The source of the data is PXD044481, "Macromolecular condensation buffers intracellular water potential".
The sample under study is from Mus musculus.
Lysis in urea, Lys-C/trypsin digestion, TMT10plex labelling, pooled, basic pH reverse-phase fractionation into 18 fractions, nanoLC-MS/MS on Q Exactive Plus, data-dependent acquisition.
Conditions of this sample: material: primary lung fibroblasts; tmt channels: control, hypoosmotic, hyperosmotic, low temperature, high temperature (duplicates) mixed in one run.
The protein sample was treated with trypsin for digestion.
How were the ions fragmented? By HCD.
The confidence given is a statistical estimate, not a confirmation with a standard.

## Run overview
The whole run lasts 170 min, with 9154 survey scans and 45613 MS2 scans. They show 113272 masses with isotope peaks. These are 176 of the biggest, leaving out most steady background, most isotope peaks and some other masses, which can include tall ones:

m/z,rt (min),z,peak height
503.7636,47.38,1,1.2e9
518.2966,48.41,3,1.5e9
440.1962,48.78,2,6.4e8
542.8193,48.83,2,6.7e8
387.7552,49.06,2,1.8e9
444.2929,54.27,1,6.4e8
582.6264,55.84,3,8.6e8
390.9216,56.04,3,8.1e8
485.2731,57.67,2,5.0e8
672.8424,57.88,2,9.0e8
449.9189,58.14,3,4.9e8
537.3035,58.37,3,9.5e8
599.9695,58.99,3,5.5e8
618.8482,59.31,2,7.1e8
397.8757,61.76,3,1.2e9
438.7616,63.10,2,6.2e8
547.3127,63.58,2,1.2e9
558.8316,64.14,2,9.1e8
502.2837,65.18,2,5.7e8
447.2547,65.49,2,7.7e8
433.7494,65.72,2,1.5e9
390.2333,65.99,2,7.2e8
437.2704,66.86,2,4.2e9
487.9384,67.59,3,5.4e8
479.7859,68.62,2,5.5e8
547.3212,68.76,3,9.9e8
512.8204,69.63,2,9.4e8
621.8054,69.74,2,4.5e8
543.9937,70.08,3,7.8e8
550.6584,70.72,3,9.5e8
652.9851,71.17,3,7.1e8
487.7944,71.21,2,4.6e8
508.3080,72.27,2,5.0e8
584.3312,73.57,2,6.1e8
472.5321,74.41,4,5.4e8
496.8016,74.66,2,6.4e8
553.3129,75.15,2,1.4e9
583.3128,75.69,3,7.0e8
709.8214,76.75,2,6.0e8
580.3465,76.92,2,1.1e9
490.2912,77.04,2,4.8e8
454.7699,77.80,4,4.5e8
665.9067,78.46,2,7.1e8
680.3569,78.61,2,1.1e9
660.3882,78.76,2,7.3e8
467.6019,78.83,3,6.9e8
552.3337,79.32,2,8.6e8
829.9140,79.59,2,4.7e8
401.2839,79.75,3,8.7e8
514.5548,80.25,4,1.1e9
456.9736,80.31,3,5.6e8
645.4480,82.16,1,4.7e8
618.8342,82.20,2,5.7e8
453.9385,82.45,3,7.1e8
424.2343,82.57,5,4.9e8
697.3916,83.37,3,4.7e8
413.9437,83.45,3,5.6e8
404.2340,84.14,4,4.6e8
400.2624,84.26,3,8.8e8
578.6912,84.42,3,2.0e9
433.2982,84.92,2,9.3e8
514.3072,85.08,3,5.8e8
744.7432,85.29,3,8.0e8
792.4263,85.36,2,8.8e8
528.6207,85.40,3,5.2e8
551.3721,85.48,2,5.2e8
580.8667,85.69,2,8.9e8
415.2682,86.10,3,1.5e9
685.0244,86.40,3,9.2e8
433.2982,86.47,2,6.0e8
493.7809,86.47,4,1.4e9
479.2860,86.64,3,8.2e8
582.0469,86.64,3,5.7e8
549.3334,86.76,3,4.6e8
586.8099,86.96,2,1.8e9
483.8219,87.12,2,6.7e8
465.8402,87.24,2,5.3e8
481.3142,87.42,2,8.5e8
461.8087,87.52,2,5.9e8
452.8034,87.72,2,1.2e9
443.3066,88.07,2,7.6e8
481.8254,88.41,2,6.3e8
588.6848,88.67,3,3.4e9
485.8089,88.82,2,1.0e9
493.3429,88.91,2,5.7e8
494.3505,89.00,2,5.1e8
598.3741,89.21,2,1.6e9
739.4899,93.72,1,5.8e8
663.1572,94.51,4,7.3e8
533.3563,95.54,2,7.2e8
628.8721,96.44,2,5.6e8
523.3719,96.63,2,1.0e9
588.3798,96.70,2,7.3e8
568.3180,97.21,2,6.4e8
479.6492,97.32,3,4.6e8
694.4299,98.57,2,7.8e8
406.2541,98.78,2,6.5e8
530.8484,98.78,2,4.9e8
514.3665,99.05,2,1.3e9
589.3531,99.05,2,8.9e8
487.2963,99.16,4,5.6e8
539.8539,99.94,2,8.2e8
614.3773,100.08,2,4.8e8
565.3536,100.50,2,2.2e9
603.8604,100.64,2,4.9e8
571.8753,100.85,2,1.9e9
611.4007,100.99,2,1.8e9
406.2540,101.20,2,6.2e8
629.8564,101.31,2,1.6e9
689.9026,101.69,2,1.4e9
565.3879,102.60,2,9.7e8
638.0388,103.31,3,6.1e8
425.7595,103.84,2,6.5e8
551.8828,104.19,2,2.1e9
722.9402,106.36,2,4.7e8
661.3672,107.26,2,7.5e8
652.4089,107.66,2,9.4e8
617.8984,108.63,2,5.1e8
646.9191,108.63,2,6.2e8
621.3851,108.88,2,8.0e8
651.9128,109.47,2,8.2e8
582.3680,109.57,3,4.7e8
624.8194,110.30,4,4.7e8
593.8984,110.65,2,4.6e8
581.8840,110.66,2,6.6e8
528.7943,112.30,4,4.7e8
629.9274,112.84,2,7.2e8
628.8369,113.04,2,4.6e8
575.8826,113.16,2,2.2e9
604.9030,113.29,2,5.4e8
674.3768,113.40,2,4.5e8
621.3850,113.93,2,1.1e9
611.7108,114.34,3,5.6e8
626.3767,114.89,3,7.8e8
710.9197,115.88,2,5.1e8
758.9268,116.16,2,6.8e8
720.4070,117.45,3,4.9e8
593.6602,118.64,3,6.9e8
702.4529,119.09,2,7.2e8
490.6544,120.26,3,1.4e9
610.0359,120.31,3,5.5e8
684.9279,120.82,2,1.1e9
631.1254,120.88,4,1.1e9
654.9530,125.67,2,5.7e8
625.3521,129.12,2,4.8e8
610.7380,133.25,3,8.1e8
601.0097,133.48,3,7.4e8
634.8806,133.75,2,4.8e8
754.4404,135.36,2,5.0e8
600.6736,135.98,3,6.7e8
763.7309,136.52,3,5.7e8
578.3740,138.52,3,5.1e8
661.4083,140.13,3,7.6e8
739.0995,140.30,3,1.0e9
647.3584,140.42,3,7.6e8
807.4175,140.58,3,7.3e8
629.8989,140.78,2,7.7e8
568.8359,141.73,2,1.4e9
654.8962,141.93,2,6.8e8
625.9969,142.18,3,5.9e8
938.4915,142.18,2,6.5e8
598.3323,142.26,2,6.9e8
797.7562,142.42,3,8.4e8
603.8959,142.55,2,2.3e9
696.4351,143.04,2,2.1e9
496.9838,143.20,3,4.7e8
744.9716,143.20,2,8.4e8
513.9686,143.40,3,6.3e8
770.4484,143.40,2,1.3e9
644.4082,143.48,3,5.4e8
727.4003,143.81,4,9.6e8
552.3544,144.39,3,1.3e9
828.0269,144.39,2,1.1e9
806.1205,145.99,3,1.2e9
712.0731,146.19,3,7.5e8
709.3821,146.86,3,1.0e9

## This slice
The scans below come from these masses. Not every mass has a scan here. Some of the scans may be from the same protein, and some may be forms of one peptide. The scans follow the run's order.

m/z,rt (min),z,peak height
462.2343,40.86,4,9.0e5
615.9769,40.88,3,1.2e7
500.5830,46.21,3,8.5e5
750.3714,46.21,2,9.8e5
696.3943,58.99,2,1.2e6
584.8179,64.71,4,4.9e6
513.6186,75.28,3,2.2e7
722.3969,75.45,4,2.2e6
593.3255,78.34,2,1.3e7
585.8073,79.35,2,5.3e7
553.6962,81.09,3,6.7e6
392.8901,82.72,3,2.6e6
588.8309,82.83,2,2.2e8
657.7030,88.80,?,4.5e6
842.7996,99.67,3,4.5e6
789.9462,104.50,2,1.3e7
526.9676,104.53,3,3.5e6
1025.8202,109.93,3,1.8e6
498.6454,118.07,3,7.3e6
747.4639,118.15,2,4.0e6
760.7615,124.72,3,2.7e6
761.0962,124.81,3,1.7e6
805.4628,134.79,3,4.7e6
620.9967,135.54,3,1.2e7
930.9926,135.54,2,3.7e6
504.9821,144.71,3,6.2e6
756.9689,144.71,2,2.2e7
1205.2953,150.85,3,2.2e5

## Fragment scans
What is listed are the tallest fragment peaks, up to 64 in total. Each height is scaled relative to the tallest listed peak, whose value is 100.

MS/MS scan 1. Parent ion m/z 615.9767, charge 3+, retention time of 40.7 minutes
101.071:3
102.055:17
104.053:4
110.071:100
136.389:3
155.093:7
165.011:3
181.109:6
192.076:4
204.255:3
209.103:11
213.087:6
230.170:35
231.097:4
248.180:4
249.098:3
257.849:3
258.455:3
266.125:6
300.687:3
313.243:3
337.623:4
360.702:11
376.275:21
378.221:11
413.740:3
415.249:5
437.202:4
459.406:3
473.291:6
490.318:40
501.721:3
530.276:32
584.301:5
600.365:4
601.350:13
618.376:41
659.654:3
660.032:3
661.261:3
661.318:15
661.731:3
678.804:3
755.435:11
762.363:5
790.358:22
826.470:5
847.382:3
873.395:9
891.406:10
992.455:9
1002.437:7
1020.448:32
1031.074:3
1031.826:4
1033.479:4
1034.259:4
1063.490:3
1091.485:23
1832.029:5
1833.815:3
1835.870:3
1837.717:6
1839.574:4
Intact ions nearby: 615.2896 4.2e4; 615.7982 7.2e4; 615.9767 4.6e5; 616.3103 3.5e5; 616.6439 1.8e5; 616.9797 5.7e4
Leading candidate: (+229.16)-GQDMETEAHQNK(+229.16) - high, 99%
From: Transmembrane emp24 domain-containing protein 2 (Tmed2, Q9R0Q3)
Matched peaks: imm. Q at 101.071 | imm. E at 102.055 | imm. M at 104.053 | imm. H at 110.071 | internal AH-CO at 181.109 | internal AH at 209.103 | internal ET-H2O at 213.087 | cleaved tag at 230.170 | internal ET at 231.097 | internal HQ at 266.125 | y1 at 376.275 | y4++ at 378.221 | y5++ at 413.740 | b2 at 415.249 | y2-NH3 at 473.291 | y2 at 490.318 | b3 at 530.276 | y8-H2O++ at 584.301 | y3-H2O at 600.365 | y3-NH3 at 601.350 | y3 at 618.376 | b4 at 661.318 | b10++ at 678.804 | y4 at 755.435 | a5 at 762.363 | b5 at 790.358 | y5 at 826.470 | b6-H2O at 873.395 | b6 at 891.406 | a7 at 992.455 | b7-H2O at 1002.437 | b7 at 1020.448 | a8 at 1063.490 | b8 at 1091.485

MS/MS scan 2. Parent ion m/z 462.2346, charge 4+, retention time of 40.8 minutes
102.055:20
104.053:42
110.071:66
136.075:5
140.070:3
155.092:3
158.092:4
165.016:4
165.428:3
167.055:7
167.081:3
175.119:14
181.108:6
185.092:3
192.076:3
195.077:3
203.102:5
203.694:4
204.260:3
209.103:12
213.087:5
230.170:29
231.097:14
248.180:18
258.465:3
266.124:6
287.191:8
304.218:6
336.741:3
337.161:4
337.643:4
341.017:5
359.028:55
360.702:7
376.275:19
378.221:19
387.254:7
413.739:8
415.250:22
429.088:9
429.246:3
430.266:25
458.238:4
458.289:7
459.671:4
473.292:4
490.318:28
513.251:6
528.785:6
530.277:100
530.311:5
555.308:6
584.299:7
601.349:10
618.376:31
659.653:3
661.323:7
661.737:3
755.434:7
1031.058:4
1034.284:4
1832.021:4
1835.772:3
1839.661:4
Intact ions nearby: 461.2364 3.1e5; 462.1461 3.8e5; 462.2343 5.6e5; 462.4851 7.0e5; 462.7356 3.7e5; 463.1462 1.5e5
The same neutral mass as scan 1, in a different charge state and at about the same time. Recurring here: that scan's b3, b4, y1, y2, y3, y4, y4++ and y5++.
Leading candidate: (+229.16)-GQDMETEAHQNK(+229.16) - high, 99%
From: Transmembrane emp24 domain-containing protein 2 (Tmed2, Q9R0Q3)
Matched peaks: imm. E at 102.055 | imm. M at 104.053 | imm. H at 110.071 | internal AH-CO at 181.108 | internal ET-CO at 203.102 | internal AH at 209.103 | internal ET-H2O at 213.087 | cleaved tag at 230.170 | internal ET at 231.097 | internal HQ at 266.124 | b1 at 287.191 | internal AHQ at 337.161 | y1 at 376.275 | y4++ at 378.221 | a2 at 387.254 | y5++ at 413.739 | b2 at 415.250 | y2-NH3 at 473.292 | y2 at 490.318 | b3-NH3 at 513.251 | y7++ at 528.785 | b3 at 530.277 | y8-H2O++ at 584.299 | y3-NH3 at 601.349 | y3 at 618.376 | b4 at 661.323 | y4 at 755.434

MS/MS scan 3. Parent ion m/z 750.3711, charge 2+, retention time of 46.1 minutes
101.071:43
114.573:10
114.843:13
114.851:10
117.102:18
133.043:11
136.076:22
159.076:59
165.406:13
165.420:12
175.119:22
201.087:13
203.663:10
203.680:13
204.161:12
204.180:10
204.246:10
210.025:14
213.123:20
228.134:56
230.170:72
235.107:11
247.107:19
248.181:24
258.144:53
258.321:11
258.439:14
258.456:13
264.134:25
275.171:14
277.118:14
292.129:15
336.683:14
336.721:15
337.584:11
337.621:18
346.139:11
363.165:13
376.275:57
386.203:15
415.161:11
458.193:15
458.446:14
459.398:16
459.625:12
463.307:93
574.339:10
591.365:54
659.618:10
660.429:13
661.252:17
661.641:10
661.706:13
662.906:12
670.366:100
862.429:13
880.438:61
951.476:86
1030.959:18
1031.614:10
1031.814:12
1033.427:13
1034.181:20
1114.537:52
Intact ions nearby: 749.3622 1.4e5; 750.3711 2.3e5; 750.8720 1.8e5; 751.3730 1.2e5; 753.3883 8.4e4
Leading candidate: SAVQYAEC(+57.02)QSK(+229.16) - high, 99%
From: Beta-mannosidase (Manba, Q8K2I4)
Matched peaks: imm. Q at 101.071 | imm. C(cam) at 133.043 | imm. Y at 136.076 | b2 at 159.076 | cleaved tag at 230.170 | b3 at 258.144 | internal QYA at 363.165 | y1 at 376.275 | b4 at 386.203 | y2 at 463.307 | y3-NH3 at 574.339 | y3 at 591.365 | y5-H2O at 862.429 | y5 at 880.438 | y6 at 951.476 | y7 at 1114.537

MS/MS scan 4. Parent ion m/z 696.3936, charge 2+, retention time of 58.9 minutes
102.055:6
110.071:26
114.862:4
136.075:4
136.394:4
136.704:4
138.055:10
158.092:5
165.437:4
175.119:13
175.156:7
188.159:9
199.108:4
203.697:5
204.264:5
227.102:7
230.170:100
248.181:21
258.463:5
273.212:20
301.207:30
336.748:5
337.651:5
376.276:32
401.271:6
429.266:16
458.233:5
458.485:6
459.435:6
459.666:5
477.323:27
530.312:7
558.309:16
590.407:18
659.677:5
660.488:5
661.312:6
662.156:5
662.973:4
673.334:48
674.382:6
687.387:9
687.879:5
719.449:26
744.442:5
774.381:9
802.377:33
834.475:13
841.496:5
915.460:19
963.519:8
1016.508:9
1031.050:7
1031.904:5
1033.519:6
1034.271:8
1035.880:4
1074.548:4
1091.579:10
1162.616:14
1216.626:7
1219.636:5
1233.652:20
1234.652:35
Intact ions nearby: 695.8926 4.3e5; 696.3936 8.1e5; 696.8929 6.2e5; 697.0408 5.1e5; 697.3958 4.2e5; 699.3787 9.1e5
Leading candidate: (+229.16)-AQEDELTK(+229.16) - high, 99%
From: Formin-1 (Fmn1, Q05860)
Matched peaks: imm. E at 102.055 | cleaved tag at 230.170 | a1 at 273.212 | b1 at 301.207 | y1 at 376.276 | a2 at 401.271 | b2 at 429.266 | y2 at 477.323 | a3 at 530.312 | b3 at 558.309 | y3 at 590.407 | b4 at 673.334 | prec-H2O++ at 687.387 | prec-NH3++ at 687.879 | y4 at 719.449 | a5 at 774.381 | b5 at 802.377 | y5 at 834.475 | b6 at 915.460 | y6 at 963.519 | b7 at 1016.508 | y7-NH3 at 1074.548 | y7 at 1091.579

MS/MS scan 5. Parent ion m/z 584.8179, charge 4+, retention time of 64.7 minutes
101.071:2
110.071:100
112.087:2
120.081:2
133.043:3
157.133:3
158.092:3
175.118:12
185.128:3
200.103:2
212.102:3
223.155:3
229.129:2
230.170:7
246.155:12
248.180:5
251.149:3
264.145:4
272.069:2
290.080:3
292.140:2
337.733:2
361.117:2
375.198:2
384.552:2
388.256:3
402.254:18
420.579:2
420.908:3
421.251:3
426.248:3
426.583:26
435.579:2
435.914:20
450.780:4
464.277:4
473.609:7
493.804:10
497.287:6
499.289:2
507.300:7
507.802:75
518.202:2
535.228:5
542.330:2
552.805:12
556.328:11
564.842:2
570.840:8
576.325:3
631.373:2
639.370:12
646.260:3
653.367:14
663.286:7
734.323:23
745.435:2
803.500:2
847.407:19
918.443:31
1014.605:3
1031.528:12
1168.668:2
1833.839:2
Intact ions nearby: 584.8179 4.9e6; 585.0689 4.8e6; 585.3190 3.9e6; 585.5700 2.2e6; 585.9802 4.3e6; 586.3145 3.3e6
Leading candidate: (+229.16)-SK(+229.16)EPNPGHLAIAQC(+57.02)EAR - high, 99%
From: NAD-dependent protein deacylase sirtuin-5, mitochondrial (Sirt5, Q8K2C6)
Matched peaks: imm. Q at 101.071 | imm. H at 110.071 | imm. R-NH3 at 112.087 | imm. C(cam) at 133.043 | internal LA-CO at 157.133 | y1-NH3 at 158.092 | y1 at 175.118 | internal LA at 185.128 | internal AQ at 200.103 | internal PN at 212.102 | internal HL-CO at 223.155 | y2-NH3 at 229.129 | cleaved tag at 230.170 | y2 at 246.155 | internal HL at 251.149 | internal C(+57.02)E-H2O at 272.069 | internal C(+57.02)E at 290.080 | internal PGH at 292.140 | b2++ at 337.733 | internal C(+57.02)EA at 361.117 | y3 at 375.198 | b3++ at 402.254 | b8+++ at 435.914 | b4++ at 450.780 | b9+++ at 473.609 | b10+++ at 497.287 | b5-NH3++ at 499.289 | b5++ at 507.802 | y4-NH3 at 518.202 | y4 at 535.228 | b6++ at 556.328 | b7-NH3++ at 576.325 | y5-NH3 at 646.260 | b8++ at 653.367 | y5 at 663.286 | y6 at 734.323 | b10++ at 745.435 | b3 at 803.500 | y7 at 847.407 | y8 at 918.443 | b5 at 1014.605 | y9 at 1031.528 | b7 at 1168.668

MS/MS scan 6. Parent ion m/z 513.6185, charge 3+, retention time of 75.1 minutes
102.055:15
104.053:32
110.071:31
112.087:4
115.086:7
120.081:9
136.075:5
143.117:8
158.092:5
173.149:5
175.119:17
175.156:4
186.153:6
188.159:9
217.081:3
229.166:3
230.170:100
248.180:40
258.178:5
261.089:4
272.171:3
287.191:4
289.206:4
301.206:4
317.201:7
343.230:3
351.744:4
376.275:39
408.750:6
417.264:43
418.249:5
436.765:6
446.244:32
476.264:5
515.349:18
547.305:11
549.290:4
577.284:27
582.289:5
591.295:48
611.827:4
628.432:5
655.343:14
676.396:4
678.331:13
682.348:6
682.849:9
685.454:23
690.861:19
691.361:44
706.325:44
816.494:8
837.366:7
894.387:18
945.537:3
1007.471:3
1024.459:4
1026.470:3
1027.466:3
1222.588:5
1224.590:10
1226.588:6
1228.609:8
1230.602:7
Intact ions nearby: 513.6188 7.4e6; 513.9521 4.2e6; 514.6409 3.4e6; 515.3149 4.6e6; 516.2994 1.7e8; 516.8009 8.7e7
Leading candidate: (+229.16)-SEMEMGLRK(+229.16) - high, 99%
From: Hexokinase-1 (Hk1, P17710)
Matched peaks: imm. E at 102.055 | imm. M at 104.053 | imm. R-NH3 at 112.087 | cleaved tag at 230.170 | y2-NH3++ at 258.178 | internal EM at 261.089 | a1 at 289.206 | b1 at 317.201 | y4-NH3++ at 343.230 | y4++ at 351.744 | y1 at 376.275 | y5-NH3++ at 408.750 | y5++ at 417.264 | a2 at 418.249 | b2 at 446.244 | y2-NH3 at 515.349 | y7++ at 547.305 | a3 at 549.290 | b3 at 577.284 | b8++ at 582.289 | y8++ at 611.827 | y3-NH3 at 628.432 | a4 at 678.331 | y4-NH3 at 685.454 | b4 at 706.325 | y5-NH3 at 816.494 | b5 at 837.366 | b6 at 894.387 | y6-NH3 at 945.537 | b7 at 1007.471

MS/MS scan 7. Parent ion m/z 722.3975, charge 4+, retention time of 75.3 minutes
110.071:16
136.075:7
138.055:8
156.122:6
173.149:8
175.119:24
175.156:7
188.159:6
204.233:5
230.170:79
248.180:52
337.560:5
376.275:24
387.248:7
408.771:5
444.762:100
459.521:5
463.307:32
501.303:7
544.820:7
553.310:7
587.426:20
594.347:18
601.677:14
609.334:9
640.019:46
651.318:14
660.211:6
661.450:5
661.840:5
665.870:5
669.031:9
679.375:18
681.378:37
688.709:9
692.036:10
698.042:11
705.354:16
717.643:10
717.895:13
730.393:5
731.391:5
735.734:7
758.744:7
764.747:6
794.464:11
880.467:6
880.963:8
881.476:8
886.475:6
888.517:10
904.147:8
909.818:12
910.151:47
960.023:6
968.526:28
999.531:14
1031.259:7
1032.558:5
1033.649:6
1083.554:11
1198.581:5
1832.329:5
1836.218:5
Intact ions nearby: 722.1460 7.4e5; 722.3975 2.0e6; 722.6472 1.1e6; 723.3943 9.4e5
Leading candidate: (+229.16)-GK(+229.16)EDISQNK(+229.16)DDSSLSMSK(+229.16) isolated at M+1 - high, 98%
From: Oxysterol-binding protein-related protein 8 (Osbpl8, B9EJ86)
Matched peaks: cleaved tag at 230.170 | y1 at 376.275 | b3++ at 387.248 | b4++ at 444.762 | y2 at 463.307 | b5++ at 501.303 | b6++ at 544.820 | y3 at 594.347 | b10+++ at 601.677 | b11+++ at 640.019 | b8++ at 665.870 | b12+++ at 669.031 | y4 at 681.378 | b13+++ at 698.042 | prec-H2O++++ at 717.643 | prec-NH3++++ at 717.895 | b14+++ at 735.734 | b15+++ at 764.747 | y5 at 794.464 | b4 at 888.517 | y7 at 968.526 | y14++ at 999.531 | y8 at 1083.554 | y9 at 1198.581

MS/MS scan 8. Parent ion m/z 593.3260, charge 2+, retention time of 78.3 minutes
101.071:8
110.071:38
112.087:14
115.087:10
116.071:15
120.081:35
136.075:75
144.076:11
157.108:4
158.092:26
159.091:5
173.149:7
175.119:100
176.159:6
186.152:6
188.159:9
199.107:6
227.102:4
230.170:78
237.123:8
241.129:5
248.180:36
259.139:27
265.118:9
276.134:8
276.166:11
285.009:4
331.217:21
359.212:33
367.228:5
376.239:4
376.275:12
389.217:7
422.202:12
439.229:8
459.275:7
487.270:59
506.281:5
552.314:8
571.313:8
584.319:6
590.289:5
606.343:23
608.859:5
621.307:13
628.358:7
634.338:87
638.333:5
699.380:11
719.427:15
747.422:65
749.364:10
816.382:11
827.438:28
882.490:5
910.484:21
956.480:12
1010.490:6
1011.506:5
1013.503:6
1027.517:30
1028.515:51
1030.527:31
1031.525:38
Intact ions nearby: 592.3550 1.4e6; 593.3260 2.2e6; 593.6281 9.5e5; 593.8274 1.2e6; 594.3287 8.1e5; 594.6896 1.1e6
Leading candidate: (+229.16)-EQFLYTR - high, 99%
From: Mitochondrial inner membrane m-AAA protease component AFG3L1 (Afg3l1, Q920A7)
Matched peaks: imm. Q at 101.071 | imm. R-NH3 at 112.087 | imm. F at 120.081 | imm. Y at 136.075 | y1-H2O at 157.108 | y1-NH3 at 158.092 | y1 at 175.119 | cleaved tag at 230.170 | internal YT-CO at 237.123 | y2-NH3 at 259.139 | internal YT at 265.118 | internal QF at 276.134 | y2 at 276.166 | a1 at 331.217 | b1 at 359.212 | internal QFL at 389.217 | y3-NH3 at 422.202 | y3 at 439.229 | a2 at 459.275 | b2 at 487.270 | y4 at 552.314 | prec-H2O++ at 584.319 | a3 at 606.343 | b3 at 634.338 | y5 at 699.380 | a4 at 719.427 | b4 at 747.422 | y6 at 827.438 | a5 at 882.490 | b5 at 910.484

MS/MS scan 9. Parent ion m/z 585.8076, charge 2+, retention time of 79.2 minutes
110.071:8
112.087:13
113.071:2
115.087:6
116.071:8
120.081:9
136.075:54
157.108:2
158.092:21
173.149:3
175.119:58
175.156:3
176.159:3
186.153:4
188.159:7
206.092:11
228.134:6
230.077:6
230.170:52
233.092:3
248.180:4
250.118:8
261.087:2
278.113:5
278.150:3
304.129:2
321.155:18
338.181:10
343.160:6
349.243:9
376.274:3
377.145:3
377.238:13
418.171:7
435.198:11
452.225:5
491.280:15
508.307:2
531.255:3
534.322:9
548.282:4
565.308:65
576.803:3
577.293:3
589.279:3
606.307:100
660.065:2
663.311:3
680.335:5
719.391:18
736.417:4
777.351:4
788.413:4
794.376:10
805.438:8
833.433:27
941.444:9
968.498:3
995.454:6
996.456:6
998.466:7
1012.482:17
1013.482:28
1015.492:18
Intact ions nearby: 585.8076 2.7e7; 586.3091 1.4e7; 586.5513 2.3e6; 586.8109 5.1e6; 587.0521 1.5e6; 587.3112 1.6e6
Leading candidate: (+229.16)-FNDLNYR - high, 99%
From: Beta-mannosidase (Manba, Q8K2I4)
Matched peaks: imm. R-NH3 at 112.087 | imm. F at 120.081 | imm. Y at 136.075 | y1-H2O at 157.108 | y1-NH3 at 158.092 | y1 at 175.119 | internal LN at 228.134 | internal ND at 230.077 | cleaved tag at 230.170 | internal NY-CO at 250.118 | internal NY at 278.113 | y2-NH3 at 321.155 | y2 at 338.181 | internal NDL at 343.160 | a1 at 349.243 | b1 at 377.238 | y3-NH3 at 435.198 | y3 at 452.225 | b2 at 491.280 | y4-NH3 at 548.282 | y4 at 565.308 | prec-H2O++ at 576.803 | prec-NH3++ at 577.293 | b3-NH3 at 589.279 | b3 at 606.307 | y5-NH3 at 663.311 | y5 at 680.335 | b4 at 719.391 | y6-NH3 at 777.351 | y6 at 794.376 | a5 at 805.438 | b5 at 833.433

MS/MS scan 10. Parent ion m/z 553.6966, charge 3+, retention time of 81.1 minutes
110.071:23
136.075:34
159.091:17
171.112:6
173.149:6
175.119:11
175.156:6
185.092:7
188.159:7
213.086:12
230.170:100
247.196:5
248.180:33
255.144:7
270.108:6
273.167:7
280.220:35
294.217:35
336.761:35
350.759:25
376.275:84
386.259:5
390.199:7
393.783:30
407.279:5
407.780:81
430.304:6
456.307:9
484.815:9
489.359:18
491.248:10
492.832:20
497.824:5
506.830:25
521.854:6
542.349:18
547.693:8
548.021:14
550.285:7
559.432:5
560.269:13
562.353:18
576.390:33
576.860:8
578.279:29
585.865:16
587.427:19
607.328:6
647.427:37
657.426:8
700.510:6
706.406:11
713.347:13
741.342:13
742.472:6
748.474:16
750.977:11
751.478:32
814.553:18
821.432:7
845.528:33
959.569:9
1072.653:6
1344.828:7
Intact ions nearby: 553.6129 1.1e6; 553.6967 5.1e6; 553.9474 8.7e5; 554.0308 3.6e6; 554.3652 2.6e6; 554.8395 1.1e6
Leading candidate: (+229.16)-K(+229.16)INPTASLK(+229.16) - high, 99%
From: Formin-1 (Fmn1, Q05860)
Matched peaks: cleaved tag at 230.170 | b1++ at 294.217 | b2++ at 350.759 | y1 at 376.275 | b3++ at 407.780 | b4++ at 456.307 | y2 at 489.359 | b5-H2O++ at 497.824 | b5++ at 506.830 | b6++ at 542.349 | prec-H2O+++ at 547.693 | prec-NH3+++ at 548.021 | a1 at 559.432 | y3 at 576.390 | b7-H2O++ at 576.860 | b7++ at 585.865 | b1 at 587.427 | y4 at 647.427 | b2 at 700.510 | y5 at 748.474 | b3 at 814.553 | y6 at 845.528 | y7 at 959.569 | y8 at 1072.653

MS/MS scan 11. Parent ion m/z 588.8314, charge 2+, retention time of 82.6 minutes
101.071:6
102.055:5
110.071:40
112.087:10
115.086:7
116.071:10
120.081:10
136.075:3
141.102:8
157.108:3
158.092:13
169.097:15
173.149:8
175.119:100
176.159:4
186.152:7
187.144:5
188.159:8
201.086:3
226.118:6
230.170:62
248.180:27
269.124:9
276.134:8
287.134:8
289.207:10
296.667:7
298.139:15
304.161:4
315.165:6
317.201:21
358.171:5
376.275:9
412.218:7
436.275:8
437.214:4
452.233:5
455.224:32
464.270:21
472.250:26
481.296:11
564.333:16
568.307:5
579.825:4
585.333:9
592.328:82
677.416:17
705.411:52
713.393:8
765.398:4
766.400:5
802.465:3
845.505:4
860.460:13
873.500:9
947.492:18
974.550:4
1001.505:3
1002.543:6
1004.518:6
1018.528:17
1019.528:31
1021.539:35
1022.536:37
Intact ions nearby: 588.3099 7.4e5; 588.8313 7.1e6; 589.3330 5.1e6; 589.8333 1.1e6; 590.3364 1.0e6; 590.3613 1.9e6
Leading candidate: (+229.16)-SFQLPAER - high, 99%
From: Nidogen-1 (Nid1, P10493)
Matched peaks: imm. Q at 101.071 | imm. E at 102.055 | imm. R-NH3 at 112.087 | imm. F at 120.081 | internal PA-CO at 141.102 | y1-H2O at 157.108 | y1-NH3 at 158.092 | internal PA at 169.097 | y1 at 175.119 | internal AE at 201.086 | cleaved tag at 230.170 | internal FQ at 276.134 | y2-NH3 at 287.134 | a1 at 289.207 | internal PAE at 298.139 | y2 at 304.161 | b1 at 317.201 | y3-NH3 at 358.171 | a2 at 436.275 | y4-NH3 at 455.224 | b2 at 464.270 | y4 at 472.250 | a3 at 564.333 | y5-NH3 at 568.307 | prec-H2O++ at 579.825 | y5 at 585.333 | b3 at 592.328 | a4 at 677.416 | b4 at 705.411 | y6 at 713.393 | b5 at 802.465 | a6 at 845.505 | y7 at 860.460 | b6 at 873.500 | a7 at 974.550 | b7 at 1002.543

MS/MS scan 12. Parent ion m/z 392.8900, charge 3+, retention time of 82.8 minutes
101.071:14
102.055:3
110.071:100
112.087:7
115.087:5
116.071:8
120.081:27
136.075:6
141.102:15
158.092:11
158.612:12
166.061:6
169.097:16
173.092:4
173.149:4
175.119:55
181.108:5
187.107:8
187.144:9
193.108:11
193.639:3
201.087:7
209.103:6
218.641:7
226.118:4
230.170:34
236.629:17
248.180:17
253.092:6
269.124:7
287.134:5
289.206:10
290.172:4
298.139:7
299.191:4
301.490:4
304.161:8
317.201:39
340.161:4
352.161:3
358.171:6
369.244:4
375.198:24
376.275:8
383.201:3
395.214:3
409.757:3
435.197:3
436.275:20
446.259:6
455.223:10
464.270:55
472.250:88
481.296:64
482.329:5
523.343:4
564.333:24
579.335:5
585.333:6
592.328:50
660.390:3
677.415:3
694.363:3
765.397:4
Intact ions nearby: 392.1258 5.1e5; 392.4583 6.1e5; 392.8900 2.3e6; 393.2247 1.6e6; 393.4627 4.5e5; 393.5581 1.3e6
The same neutral mass as scan 11, at another charge and at about the same time. The peaks in common include scan 11's b1, b2, b3, y1, y2, y4 and y5.
Leading candidate: (+229.16)-SFQLPAER - high, 99%
From: Nidogen-1 (Nid1, P10493)
Matched peaks: imm. Q at 101.071 | imm. E at 102.055 | imm. R-NH3 at 112.087 | imm. F at 120.081 | internal PA-CO at 141.102 | y1-NH3 at 158.092 | internal PA at 169.097 | internal AE-CO at 173.092 | y1 at 175.119 | internal AE at 201.087 | cleaved tag at 230.170 | y4++ at 236.629 | y2-NH3 at 287.134 | a1 at 289.206 | internal PAE at 298.139 | y2 at 304.161 | b1 at 317.201 | y3-NH3 at 358.171 | y3 at 375.198 | a2 at 436.275 | b2-H2O at 446.259 | y4-NH3 at 455.223 | b2 at 464.270 | y4 at 472.250 | a3 at 564.333 | y5 at 585.333 | b3 at 592.328

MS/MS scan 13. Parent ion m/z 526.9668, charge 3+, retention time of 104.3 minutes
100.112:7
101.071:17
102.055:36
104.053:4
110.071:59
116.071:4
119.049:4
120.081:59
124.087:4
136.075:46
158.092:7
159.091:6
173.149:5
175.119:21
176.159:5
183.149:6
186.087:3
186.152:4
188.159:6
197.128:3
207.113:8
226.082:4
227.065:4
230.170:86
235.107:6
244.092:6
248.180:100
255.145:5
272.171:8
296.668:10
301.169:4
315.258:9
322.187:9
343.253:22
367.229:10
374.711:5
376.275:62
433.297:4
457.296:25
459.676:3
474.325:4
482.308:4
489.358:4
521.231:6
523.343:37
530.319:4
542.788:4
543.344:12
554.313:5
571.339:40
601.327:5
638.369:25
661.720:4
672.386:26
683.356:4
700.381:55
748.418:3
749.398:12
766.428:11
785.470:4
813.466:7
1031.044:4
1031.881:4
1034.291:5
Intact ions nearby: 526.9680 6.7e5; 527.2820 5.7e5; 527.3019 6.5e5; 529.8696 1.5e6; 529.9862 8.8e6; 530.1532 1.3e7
Leading candidate: (+229.16)-INNELQDFK(+229.16) - high, 99%
From: Slit homolog 3 protein (Slit3, Q9WVB4)
Matched peaks: imm. Q at 101.071 | imm. E at 102.055 | imm. F at 120.081 | cleaved tag at 230.170 | a1 at 315.258 | b1 at 343.253 | y4-H2O++ at 374.711 | y1 at 376.275 | b2 at 457.296 | y2 at 523.343 | a3 at 543.344 | b3-NH3 at 554.313 | b3 at 571.339 | y3 at 638.369 | a4 at 672.386 | b4-NH3 at 683.356 | b4 at 700.381 | y4-H2O at 748.418 | y4-NH3 at 749.398 | y4 at 766.428 | a5 at 785.470 | b5 at 813.466

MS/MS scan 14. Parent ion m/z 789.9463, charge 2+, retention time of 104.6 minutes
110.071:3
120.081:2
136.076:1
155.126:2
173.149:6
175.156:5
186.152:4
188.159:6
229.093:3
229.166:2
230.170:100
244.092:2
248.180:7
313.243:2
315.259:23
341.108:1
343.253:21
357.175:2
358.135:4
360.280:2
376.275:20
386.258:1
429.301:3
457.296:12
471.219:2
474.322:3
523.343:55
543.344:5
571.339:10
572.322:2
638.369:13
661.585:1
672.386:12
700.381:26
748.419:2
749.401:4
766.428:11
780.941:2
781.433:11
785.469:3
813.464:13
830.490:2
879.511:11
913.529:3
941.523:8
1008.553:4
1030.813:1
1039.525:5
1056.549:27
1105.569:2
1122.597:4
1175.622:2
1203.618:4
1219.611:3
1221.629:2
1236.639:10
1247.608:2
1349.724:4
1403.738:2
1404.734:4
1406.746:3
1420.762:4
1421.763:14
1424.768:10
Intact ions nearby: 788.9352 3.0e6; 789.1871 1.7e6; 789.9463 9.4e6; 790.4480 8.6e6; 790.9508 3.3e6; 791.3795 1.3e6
Same neutral mass as scan 13, at another charge and at about the same time. The peaks in common include scan 13's b2, b3, b4, b5, y1, y2, y3 and y4.
Leading candidate: (+229.16)-INNELQDFK(+229.16) - high, 99%
From: Slit homolog 3 protein (Slit3, Q9WVB4)
Matched peaks: imm. F at 120.081 | internal NN at 229.093 | cleaved tag at 230.170 | internal NE at 244.092 | a1 at 315.259 | b1 at 343.253 | internal NEL at 357.175 | internal NNE at 358.135 | y1 at 376.275 | a2 at 429.301 | b2 at 457.296 | internal NNEL at 471.219 | y2 at 523.343 | a3 at 543.344 | b3 at 571.339 | y3 at 638.369 | a4 at 672.386 | b4 at 700.381 | y4-H2O at 748.419 | y4-NH3 at 749.401 | y4 at 766.428 | prec-H2O++ at 780.941 | prec-NH3++ at 781.433 | a5 at 785.469 | b5 at 813.464 | y5 at 879.511 | a6 at 913.529 | b6 at 941.523 | y6 at 1008.553 | b7-NH3 at 1039.525 | b7 at 1056.549 | y7-NH3 at 1105.569 | y7 at 1122.597 | a8 at 1175.622 | b8 at 1203.618 | y8-NH3 at 1219.611 | y8 at 1236.639

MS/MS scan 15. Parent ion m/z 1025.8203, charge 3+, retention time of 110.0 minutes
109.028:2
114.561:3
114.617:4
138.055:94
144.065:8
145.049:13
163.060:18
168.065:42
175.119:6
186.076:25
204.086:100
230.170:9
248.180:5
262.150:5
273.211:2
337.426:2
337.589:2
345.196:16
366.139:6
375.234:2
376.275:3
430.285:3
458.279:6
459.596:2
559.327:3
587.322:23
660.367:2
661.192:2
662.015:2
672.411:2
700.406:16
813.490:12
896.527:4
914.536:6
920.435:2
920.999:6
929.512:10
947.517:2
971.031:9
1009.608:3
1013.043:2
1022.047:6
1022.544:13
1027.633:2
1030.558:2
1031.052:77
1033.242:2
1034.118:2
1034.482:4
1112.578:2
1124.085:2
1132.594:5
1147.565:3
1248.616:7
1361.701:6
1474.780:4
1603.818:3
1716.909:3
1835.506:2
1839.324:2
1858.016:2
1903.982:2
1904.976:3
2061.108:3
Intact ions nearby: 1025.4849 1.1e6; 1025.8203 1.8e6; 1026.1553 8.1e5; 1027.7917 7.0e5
Leading candidate: (+229.16)-DLEILTLNNNN(+1216.42)ISR isolated at M+1 - fairly high, 90%
From: Slit homolog 3 protein (Slit3, Q9WVB4)
Matched peaks: HexNAc fragment at 138.055 | HexNAc fragment at 144.065 | HexNAc-2H2O at 168.065 | y1 at 175.119 | HexNAc-H2O at 186.076 | HexNAc at 204.086 | cleaved tag at 230.170 | y2 at 262.150 | b1 at 345.196 | HexHexNAc at 366.139 | y3 at 375.234 | a2 at 430.285 | b2 at 458.279 | a3 at 559.327 | b3 at 587.322 | a4 at 672.411 | b4 at 700.406 | b5 at 813.490 | b6-H2O at 896.527 | b6 at 914.536 | Y0++ at 929.512 | b7-H2O at 1009.608 | Y1++ at 1031.052 | Y2++ at 1132.594 | Y0 at 1858.016 | Y1 at 2061.108

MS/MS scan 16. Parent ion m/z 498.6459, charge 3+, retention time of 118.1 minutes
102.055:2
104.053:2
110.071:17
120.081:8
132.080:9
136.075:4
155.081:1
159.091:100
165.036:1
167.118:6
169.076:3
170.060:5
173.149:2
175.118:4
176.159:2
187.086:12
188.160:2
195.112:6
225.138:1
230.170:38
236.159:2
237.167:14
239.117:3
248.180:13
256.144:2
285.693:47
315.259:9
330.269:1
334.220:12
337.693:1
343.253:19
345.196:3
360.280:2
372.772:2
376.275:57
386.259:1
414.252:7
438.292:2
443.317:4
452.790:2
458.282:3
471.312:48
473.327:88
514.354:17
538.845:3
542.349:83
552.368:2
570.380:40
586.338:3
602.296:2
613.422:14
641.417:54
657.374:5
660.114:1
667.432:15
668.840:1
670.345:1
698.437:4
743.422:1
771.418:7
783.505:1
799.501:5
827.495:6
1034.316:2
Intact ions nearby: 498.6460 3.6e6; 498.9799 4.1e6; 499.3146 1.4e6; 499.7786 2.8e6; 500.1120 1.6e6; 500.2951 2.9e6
Leading candidate: (+229.16)-LQAVWPPPK(+229.16) - high, 99%
From: Formin-1 (Fmn1, Q05860)
Matched peaks: imm. W at 159.091 | internal PP-CO at 167.118 | internal PP at 195.112 | cleaved tag at 230.170 | y2++ at 237.167 | y3++ at 285.693 | a1 at 315.259 | y4++ at 334.220 | b1 at 343.253 | y1 at 376.275 | a2 at 443.317 | b2 at 471.312 | y2 at 473.327 | a3 at 514.354 | b3 at 542.349 | y3-H2O at 552.368 | y3 at 570.380 | a4 at 613.422 | b4 at 641.417 | y4 at 667.432 | a5 at 799.501 | b5 at 827.495

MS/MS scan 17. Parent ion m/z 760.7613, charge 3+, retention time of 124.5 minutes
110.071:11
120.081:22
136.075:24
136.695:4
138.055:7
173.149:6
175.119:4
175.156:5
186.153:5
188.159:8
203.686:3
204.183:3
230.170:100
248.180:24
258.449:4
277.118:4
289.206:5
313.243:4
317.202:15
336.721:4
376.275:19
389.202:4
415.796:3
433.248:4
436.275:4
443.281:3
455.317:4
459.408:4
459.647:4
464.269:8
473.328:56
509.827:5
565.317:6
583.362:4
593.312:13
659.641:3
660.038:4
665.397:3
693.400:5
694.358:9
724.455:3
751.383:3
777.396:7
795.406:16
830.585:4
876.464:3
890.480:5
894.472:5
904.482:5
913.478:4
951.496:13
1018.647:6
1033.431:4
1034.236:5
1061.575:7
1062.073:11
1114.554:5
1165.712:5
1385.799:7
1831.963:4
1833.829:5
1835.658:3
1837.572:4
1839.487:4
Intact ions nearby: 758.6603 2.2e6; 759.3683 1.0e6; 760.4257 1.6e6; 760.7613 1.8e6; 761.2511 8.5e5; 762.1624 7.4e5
Leading candidate: (+229.16)-SFETTVGYFGMK(+229.16)PK(+229.16) isolated at M+1 - high, 99%
From: Formin-1 (Fmn1, Q05860)
Matched peaks: imm. F at 120.081 | imm. Y at 136.075 | cleaved tag at 230.170 | internal FE at 277.118 | a1 at 289.206 | b1 at 317.202 | y1 at 376.275 | y3++ at 415.796 | a2 at 436.275 | y2-H2O at 455.317 | b2 at 464.269 | y2 at 473.328 | y5++ at 509.827 | a3 at 565.317 | y6++ at 583.362 | b3 at 593.312 | y8++ at 693.400 | b4 at 694.358 | b5-H2O at 777.396 | b5 at 795.406 | y3 at 830.585 | b6-H2O at 876.464 | b6 at 894.472 | b7 at 951.496 | y5 at 1018.647 | b8 at 1114.554 | y6 at 1165.712 | y8 at 1385.799

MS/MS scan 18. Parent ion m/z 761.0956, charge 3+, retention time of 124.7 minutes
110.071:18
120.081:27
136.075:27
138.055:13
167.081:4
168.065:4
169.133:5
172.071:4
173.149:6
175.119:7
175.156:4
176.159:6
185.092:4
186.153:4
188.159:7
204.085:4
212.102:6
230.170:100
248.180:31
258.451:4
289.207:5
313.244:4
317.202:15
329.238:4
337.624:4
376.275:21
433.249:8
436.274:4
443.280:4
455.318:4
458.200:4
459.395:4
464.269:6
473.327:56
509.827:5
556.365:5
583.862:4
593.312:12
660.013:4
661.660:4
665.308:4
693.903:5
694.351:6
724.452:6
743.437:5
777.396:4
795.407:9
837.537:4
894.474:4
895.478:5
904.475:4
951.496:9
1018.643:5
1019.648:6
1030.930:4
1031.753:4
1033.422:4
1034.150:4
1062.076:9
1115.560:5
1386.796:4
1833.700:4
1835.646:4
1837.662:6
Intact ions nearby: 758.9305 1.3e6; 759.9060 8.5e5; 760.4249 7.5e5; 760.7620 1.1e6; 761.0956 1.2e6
Leading candidate: (+229.16)-SFETTVGYFGMK(+229.16)PK(+229.16) isolated at M+2 - high, 99%
From: Formin-1 (Fmn1, Q05860)
Matched peaks: imm. F at 120.081 | imm. Y at 136.075 | cleaved tag at 230.170 | a1 at 289.207 | b1 at 317.202 | y1 at 376.275 | a2 at 436.274 | y2-H2O at 455.318 | b2 at 464.269 | y2 at 473.327 | y5++ at 509.827 | b3 at 593.312 | b5-H2O at 777.396 | b5 at 795.407 | b6 at 894.474 | b6 13C at 895.478 | b7 at 951.496 | y5 at 1018.643 | y5 13C at 1019.648

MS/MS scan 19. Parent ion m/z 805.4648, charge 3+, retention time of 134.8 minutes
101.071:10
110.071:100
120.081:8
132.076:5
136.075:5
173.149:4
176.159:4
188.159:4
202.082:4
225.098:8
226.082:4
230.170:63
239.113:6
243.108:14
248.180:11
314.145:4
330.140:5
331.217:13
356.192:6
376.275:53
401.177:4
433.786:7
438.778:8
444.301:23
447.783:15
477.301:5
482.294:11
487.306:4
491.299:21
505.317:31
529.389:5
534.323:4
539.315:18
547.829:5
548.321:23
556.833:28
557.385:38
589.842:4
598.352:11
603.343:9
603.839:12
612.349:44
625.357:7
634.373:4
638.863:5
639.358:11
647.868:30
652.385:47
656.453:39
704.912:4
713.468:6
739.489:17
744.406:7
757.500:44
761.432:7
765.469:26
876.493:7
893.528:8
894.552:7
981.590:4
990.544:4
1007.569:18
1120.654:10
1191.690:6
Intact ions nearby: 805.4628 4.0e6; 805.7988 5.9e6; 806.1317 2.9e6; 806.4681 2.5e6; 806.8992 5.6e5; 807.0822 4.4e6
Leading candidate: (+229.16)-TLIVTHSNQALNQLFEK(+229.16) - high, 99%
From: RNA helicase aquarius (Aqr, Q8CFQ3)
Matched peaks: imm. Q at 101.071 | imm. H at 110.071 | imm. F at 120.081 | internal SN at 202.082 | internal HS at 225.098 | cleaved tag at 230.170 | internal TH at 239.113 | internal NQ at 243.108 | internal NQA at 314.145 | internal SNQ at 330.140 | b1 at 331.217 | internal LNQ at 356.192 | y1 at 376.275 | internal SNQA at 401.177 | b6-H2O++ at 438.778 | b2 at 444.301 | b6++ at 447.783 | b7-H2O++ at 482.294 | y2-H2O at 487.306 | b7++ at 491.299 | y2 at 505.317 | a3 at 529.389 | b8-H2O++ at 539.315 | b8++ at 548.321 | b3 at 557.385 | b9-H2O++ at 603.343 | b9-NH3++ at 603.839 | b9++ at 612.349 | y3-H2O at 634.373 | b10-H2O++ at 638.863 | b10-NH3++ at 639.358 | b10++ at 647.868 | y3 at 652.385 | b4 at 656.453 | b5-H2O at 739.489 | b5 at 757.500 | b12++ at 761.432 | y4 at 765.469 | y5-NH3 at 876.493 | y5 at 893.528 | b6 at 894.552 | b7 at 981.590 | y6-NH3 at 990.544 | y6 at 1007.569 | y7 at 1120.654 | y8 at 1191.690

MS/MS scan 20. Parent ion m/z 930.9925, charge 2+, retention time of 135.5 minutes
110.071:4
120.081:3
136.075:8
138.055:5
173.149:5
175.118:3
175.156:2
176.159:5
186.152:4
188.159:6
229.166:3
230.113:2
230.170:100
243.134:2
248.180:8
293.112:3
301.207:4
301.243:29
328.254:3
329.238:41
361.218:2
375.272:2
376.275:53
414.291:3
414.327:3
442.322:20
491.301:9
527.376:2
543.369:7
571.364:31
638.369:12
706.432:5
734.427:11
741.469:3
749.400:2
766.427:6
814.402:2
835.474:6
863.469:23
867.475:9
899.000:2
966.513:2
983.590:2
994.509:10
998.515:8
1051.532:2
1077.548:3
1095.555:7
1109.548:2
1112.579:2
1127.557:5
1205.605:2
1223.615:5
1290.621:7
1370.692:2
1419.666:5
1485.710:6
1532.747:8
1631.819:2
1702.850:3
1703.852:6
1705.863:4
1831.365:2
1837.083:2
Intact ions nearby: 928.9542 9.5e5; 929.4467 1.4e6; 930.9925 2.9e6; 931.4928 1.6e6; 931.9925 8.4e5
Leading candidate: (+229.16)-VLEYEMTQFDK(+229.16) - high, 99%
From: Ankyrin repeat domain 50 (Ankrd50, F7BE84)
Matched peaks: imm. F at 120.081 | imm. Y at 136.075 | internal TQ at 230.113 | cleaved tag at 230.170 | internal LE at 243.134 | internal EY at 293.112 | a1 at 301.243 | b1 at 329.238 | y1 at 376.275 | a2 at 414.327 | b2 at 442.322 | y2 at 491.301 | a3 at 543.369 | b3 at 571.364 | y3 at 638.369 | a4 at 706.432 | b4 at 734.427 | y4-NH3 at 749.400 | y4 at 766.427 | a5 at 835.474 | b5 at 863.469 | y5 at 867.475 | a6 at 966.513 | b6 at 994.509 | y6 at 998.515 | b7-H2O at 1077.548 | b7 at 1095.555 | y7-H2O at 1109.548 | y7 at 1127.557 | b8-H2O at 1205.605 | b8 at 1223.615 | y8 at 1290.621 | b9 at 1370.692 | y9 at 1419.666 | b10 at 1485.710 | y10 at 1532.747

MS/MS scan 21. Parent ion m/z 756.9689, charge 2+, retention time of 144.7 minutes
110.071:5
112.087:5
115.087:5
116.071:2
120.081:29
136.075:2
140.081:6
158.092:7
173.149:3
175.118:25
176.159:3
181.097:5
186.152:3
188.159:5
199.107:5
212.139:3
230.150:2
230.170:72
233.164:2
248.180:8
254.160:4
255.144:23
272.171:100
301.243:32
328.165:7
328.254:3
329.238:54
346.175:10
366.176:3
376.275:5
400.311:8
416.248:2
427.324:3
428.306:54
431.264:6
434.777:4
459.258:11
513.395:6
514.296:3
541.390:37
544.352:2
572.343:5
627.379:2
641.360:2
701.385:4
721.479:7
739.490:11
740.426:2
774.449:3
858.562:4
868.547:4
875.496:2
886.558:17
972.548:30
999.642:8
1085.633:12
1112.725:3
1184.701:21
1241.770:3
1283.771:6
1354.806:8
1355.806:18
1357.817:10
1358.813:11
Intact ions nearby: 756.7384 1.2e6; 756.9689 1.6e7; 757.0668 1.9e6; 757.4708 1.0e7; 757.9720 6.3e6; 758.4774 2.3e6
Leading candidate: (+229.16)-VVLPTFILEPR - high, 99%
From: Oxysterol-binding protein-related protein 8 (Osbpl8, B9EJ86)
Matched peaks: imm. R-NH3 at 112.087 | imm. F at 120.081 | y1-NH3 at 158.092 | y1 at 175.118 | internal PT-H2O at 181.097 | internal PT at 199.107 | cleaved tag at 230.170 | y2-H2O at 254.160 | y2-NH3 at 255.144 | y2 at 272.171 | a1 at 301.243 | internal PTF-H2O at 328.165 | b1 at 329.238 | internal PTF at 346.175 | a2 at 400.311 | b2 at 428.306 | internal LPTF at 459.258 | a3 at 513.395 | y4 at 514.296 | b3 at 541.390 | internal PTFIL at 572.343 | y5 at 627.379 | internal PTFILE at 701.385 | b5-H2O at 721.479 | b5 at 739.490 | y6 at 774.449 | a6 at 858.562 | b6-H2O at 868.547 | y7 at 875.496 | b6 at 886.558 | y8 at 972.548 | b7 at 999.642 | y9 at 1085.633 | b8 at 1112.725 | y10 at 1184.701 | b9 at 1241.770

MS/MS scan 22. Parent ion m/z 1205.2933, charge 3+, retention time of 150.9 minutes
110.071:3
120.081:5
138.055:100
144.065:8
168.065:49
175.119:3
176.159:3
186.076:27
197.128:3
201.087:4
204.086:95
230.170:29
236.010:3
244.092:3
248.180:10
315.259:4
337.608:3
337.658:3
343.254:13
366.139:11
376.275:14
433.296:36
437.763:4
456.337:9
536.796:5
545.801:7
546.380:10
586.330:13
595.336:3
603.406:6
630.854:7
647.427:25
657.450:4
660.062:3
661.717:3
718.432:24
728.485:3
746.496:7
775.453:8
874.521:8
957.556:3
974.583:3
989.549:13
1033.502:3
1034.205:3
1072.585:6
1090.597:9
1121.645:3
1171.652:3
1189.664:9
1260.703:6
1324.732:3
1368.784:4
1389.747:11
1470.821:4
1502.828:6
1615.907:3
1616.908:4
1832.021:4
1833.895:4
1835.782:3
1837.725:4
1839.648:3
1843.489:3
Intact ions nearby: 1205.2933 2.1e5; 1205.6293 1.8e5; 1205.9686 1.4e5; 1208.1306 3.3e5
Leading candidate: unassigned

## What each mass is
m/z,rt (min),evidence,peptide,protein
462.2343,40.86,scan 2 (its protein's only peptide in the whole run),(+229.16)-GQDMETEAHQNK(+229.16),Tmed2 (rests on one peptide)
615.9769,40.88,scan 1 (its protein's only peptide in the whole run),(+229.16)-GQDMETEAHQNK(+229.16),Tmed2 (rests on one peptide)
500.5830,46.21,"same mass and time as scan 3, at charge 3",SAVQYAEC(+57.02)QSK(+229.16),Manba
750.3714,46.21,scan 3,SAVQYAEC(+57.02)QSK(+229.16),Manba
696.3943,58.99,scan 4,(+229.16)-AQEDELTK(+229.16),Fmn1
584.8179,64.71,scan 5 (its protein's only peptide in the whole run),(+229.16)-SK(+229.16)EPNPGHLAIAQC(+57.02)EAR,Sirt5 (rests on one peptide)
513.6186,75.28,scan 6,(+229.16)-SEMEMGLRK(+229.16),Hk1
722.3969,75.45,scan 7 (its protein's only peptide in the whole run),(+229.16)-GK(+229.16)EDISQNK(+229.16)DDSSLSMSK(+229.16) isolated at M+1,Osbpl8 (rests on one peptide)
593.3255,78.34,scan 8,(+229.16)-EQFLYTR,Afg3l1
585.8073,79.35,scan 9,(+229.16)-FNDLNYR,Manba
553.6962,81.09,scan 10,(+229.16)-K(+229.16)INPTASLK(+229.16),Fmn1
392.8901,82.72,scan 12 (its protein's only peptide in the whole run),(+229.16)-SFQLPAER,Nid1 (rests on one peptide)
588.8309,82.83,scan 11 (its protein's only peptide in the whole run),(+229.16)-SFQLPAER,Nid1 (rests on one peptide)
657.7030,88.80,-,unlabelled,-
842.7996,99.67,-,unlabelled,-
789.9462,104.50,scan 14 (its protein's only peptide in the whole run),(+229.16)-INNELQDFK(+229.16),Slit3 (rests on one peptide)
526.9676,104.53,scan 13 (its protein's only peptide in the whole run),(+229.16)-INNELQDFK(+229.16),Slit3 (rests on one peptide)
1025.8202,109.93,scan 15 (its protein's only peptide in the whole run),(+229.16)-DLEILTLNNNN(+1216.42)ISR isolated at M+1,Slit3 (rests on one peptide)
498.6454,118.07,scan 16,(+229.16)-LQAVWPPPK(+229.16),Fmn1
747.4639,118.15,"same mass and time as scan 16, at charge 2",(+229.16)-LQAVWPPPK(+229.16),Fmn1
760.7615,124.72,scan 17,(+229.16)-SFETTVGYFGMK(+229.16)PK(+229.16) isolated at M+1,Fmn1
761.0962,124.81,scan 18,(+229.16)-SFETTVGYFGMK(+229.16)PK(+229.16) isolated at M+2,Fmn1
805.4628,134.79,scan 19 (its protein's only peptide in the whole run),(+229.16)-TLIVTHSNQALNQLFEK(+229.16),Aqr (rests on one peptide)
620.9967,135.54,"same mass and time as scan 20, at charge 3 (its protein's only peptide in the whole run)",(+229.16)-VLEYEMTQFDK(+229.16),Ankrd50 (rests on one peptide)
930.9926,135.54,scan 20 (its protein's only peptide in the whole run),(+229.16)-VLEYEMTQFDK(+229.16),Ankrd50 (rests on one peptide)
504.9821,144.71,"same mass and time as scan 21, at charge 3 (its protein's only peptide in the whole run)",(+229.16)-VVLPTFILEPR,Osbpl8 (rests on one peptide)
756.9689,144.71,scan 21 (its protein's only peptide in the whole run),(+229.16)-VVLPTFILEPR,Osbpl8 (rests on one peptide)
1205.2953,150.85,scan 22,unlabelled,-

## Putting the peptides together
- Scans 3 and 9: 2 peptides of Beta-mannosidase (Manba, Q8K2I4). These scans cover residues 65-71 and 146-156 of its 879 residues.
- Scans 4, 10, 16, 17 and 18: 4 peptides of Formin-1 (Fmn1, Q05860). These scans cover residues 699-707, 1109-1116, 1374-1387 and 1445-1453 of its 1466 residues.
- Scans 7 and 21: 2 peptides of Oxysterol-binding protein-related protein 8 (Osbpl8, B9EJ86). These scans cover residues 77-94 and 423-433 of its 889 residues.
- Scans 13, 14 and 15: 2 peptides of Slit homolog 3 protein (Slit3, Q9WVB4). These scans cover residues 182-195 and 1311-1319 of its 1523 residues.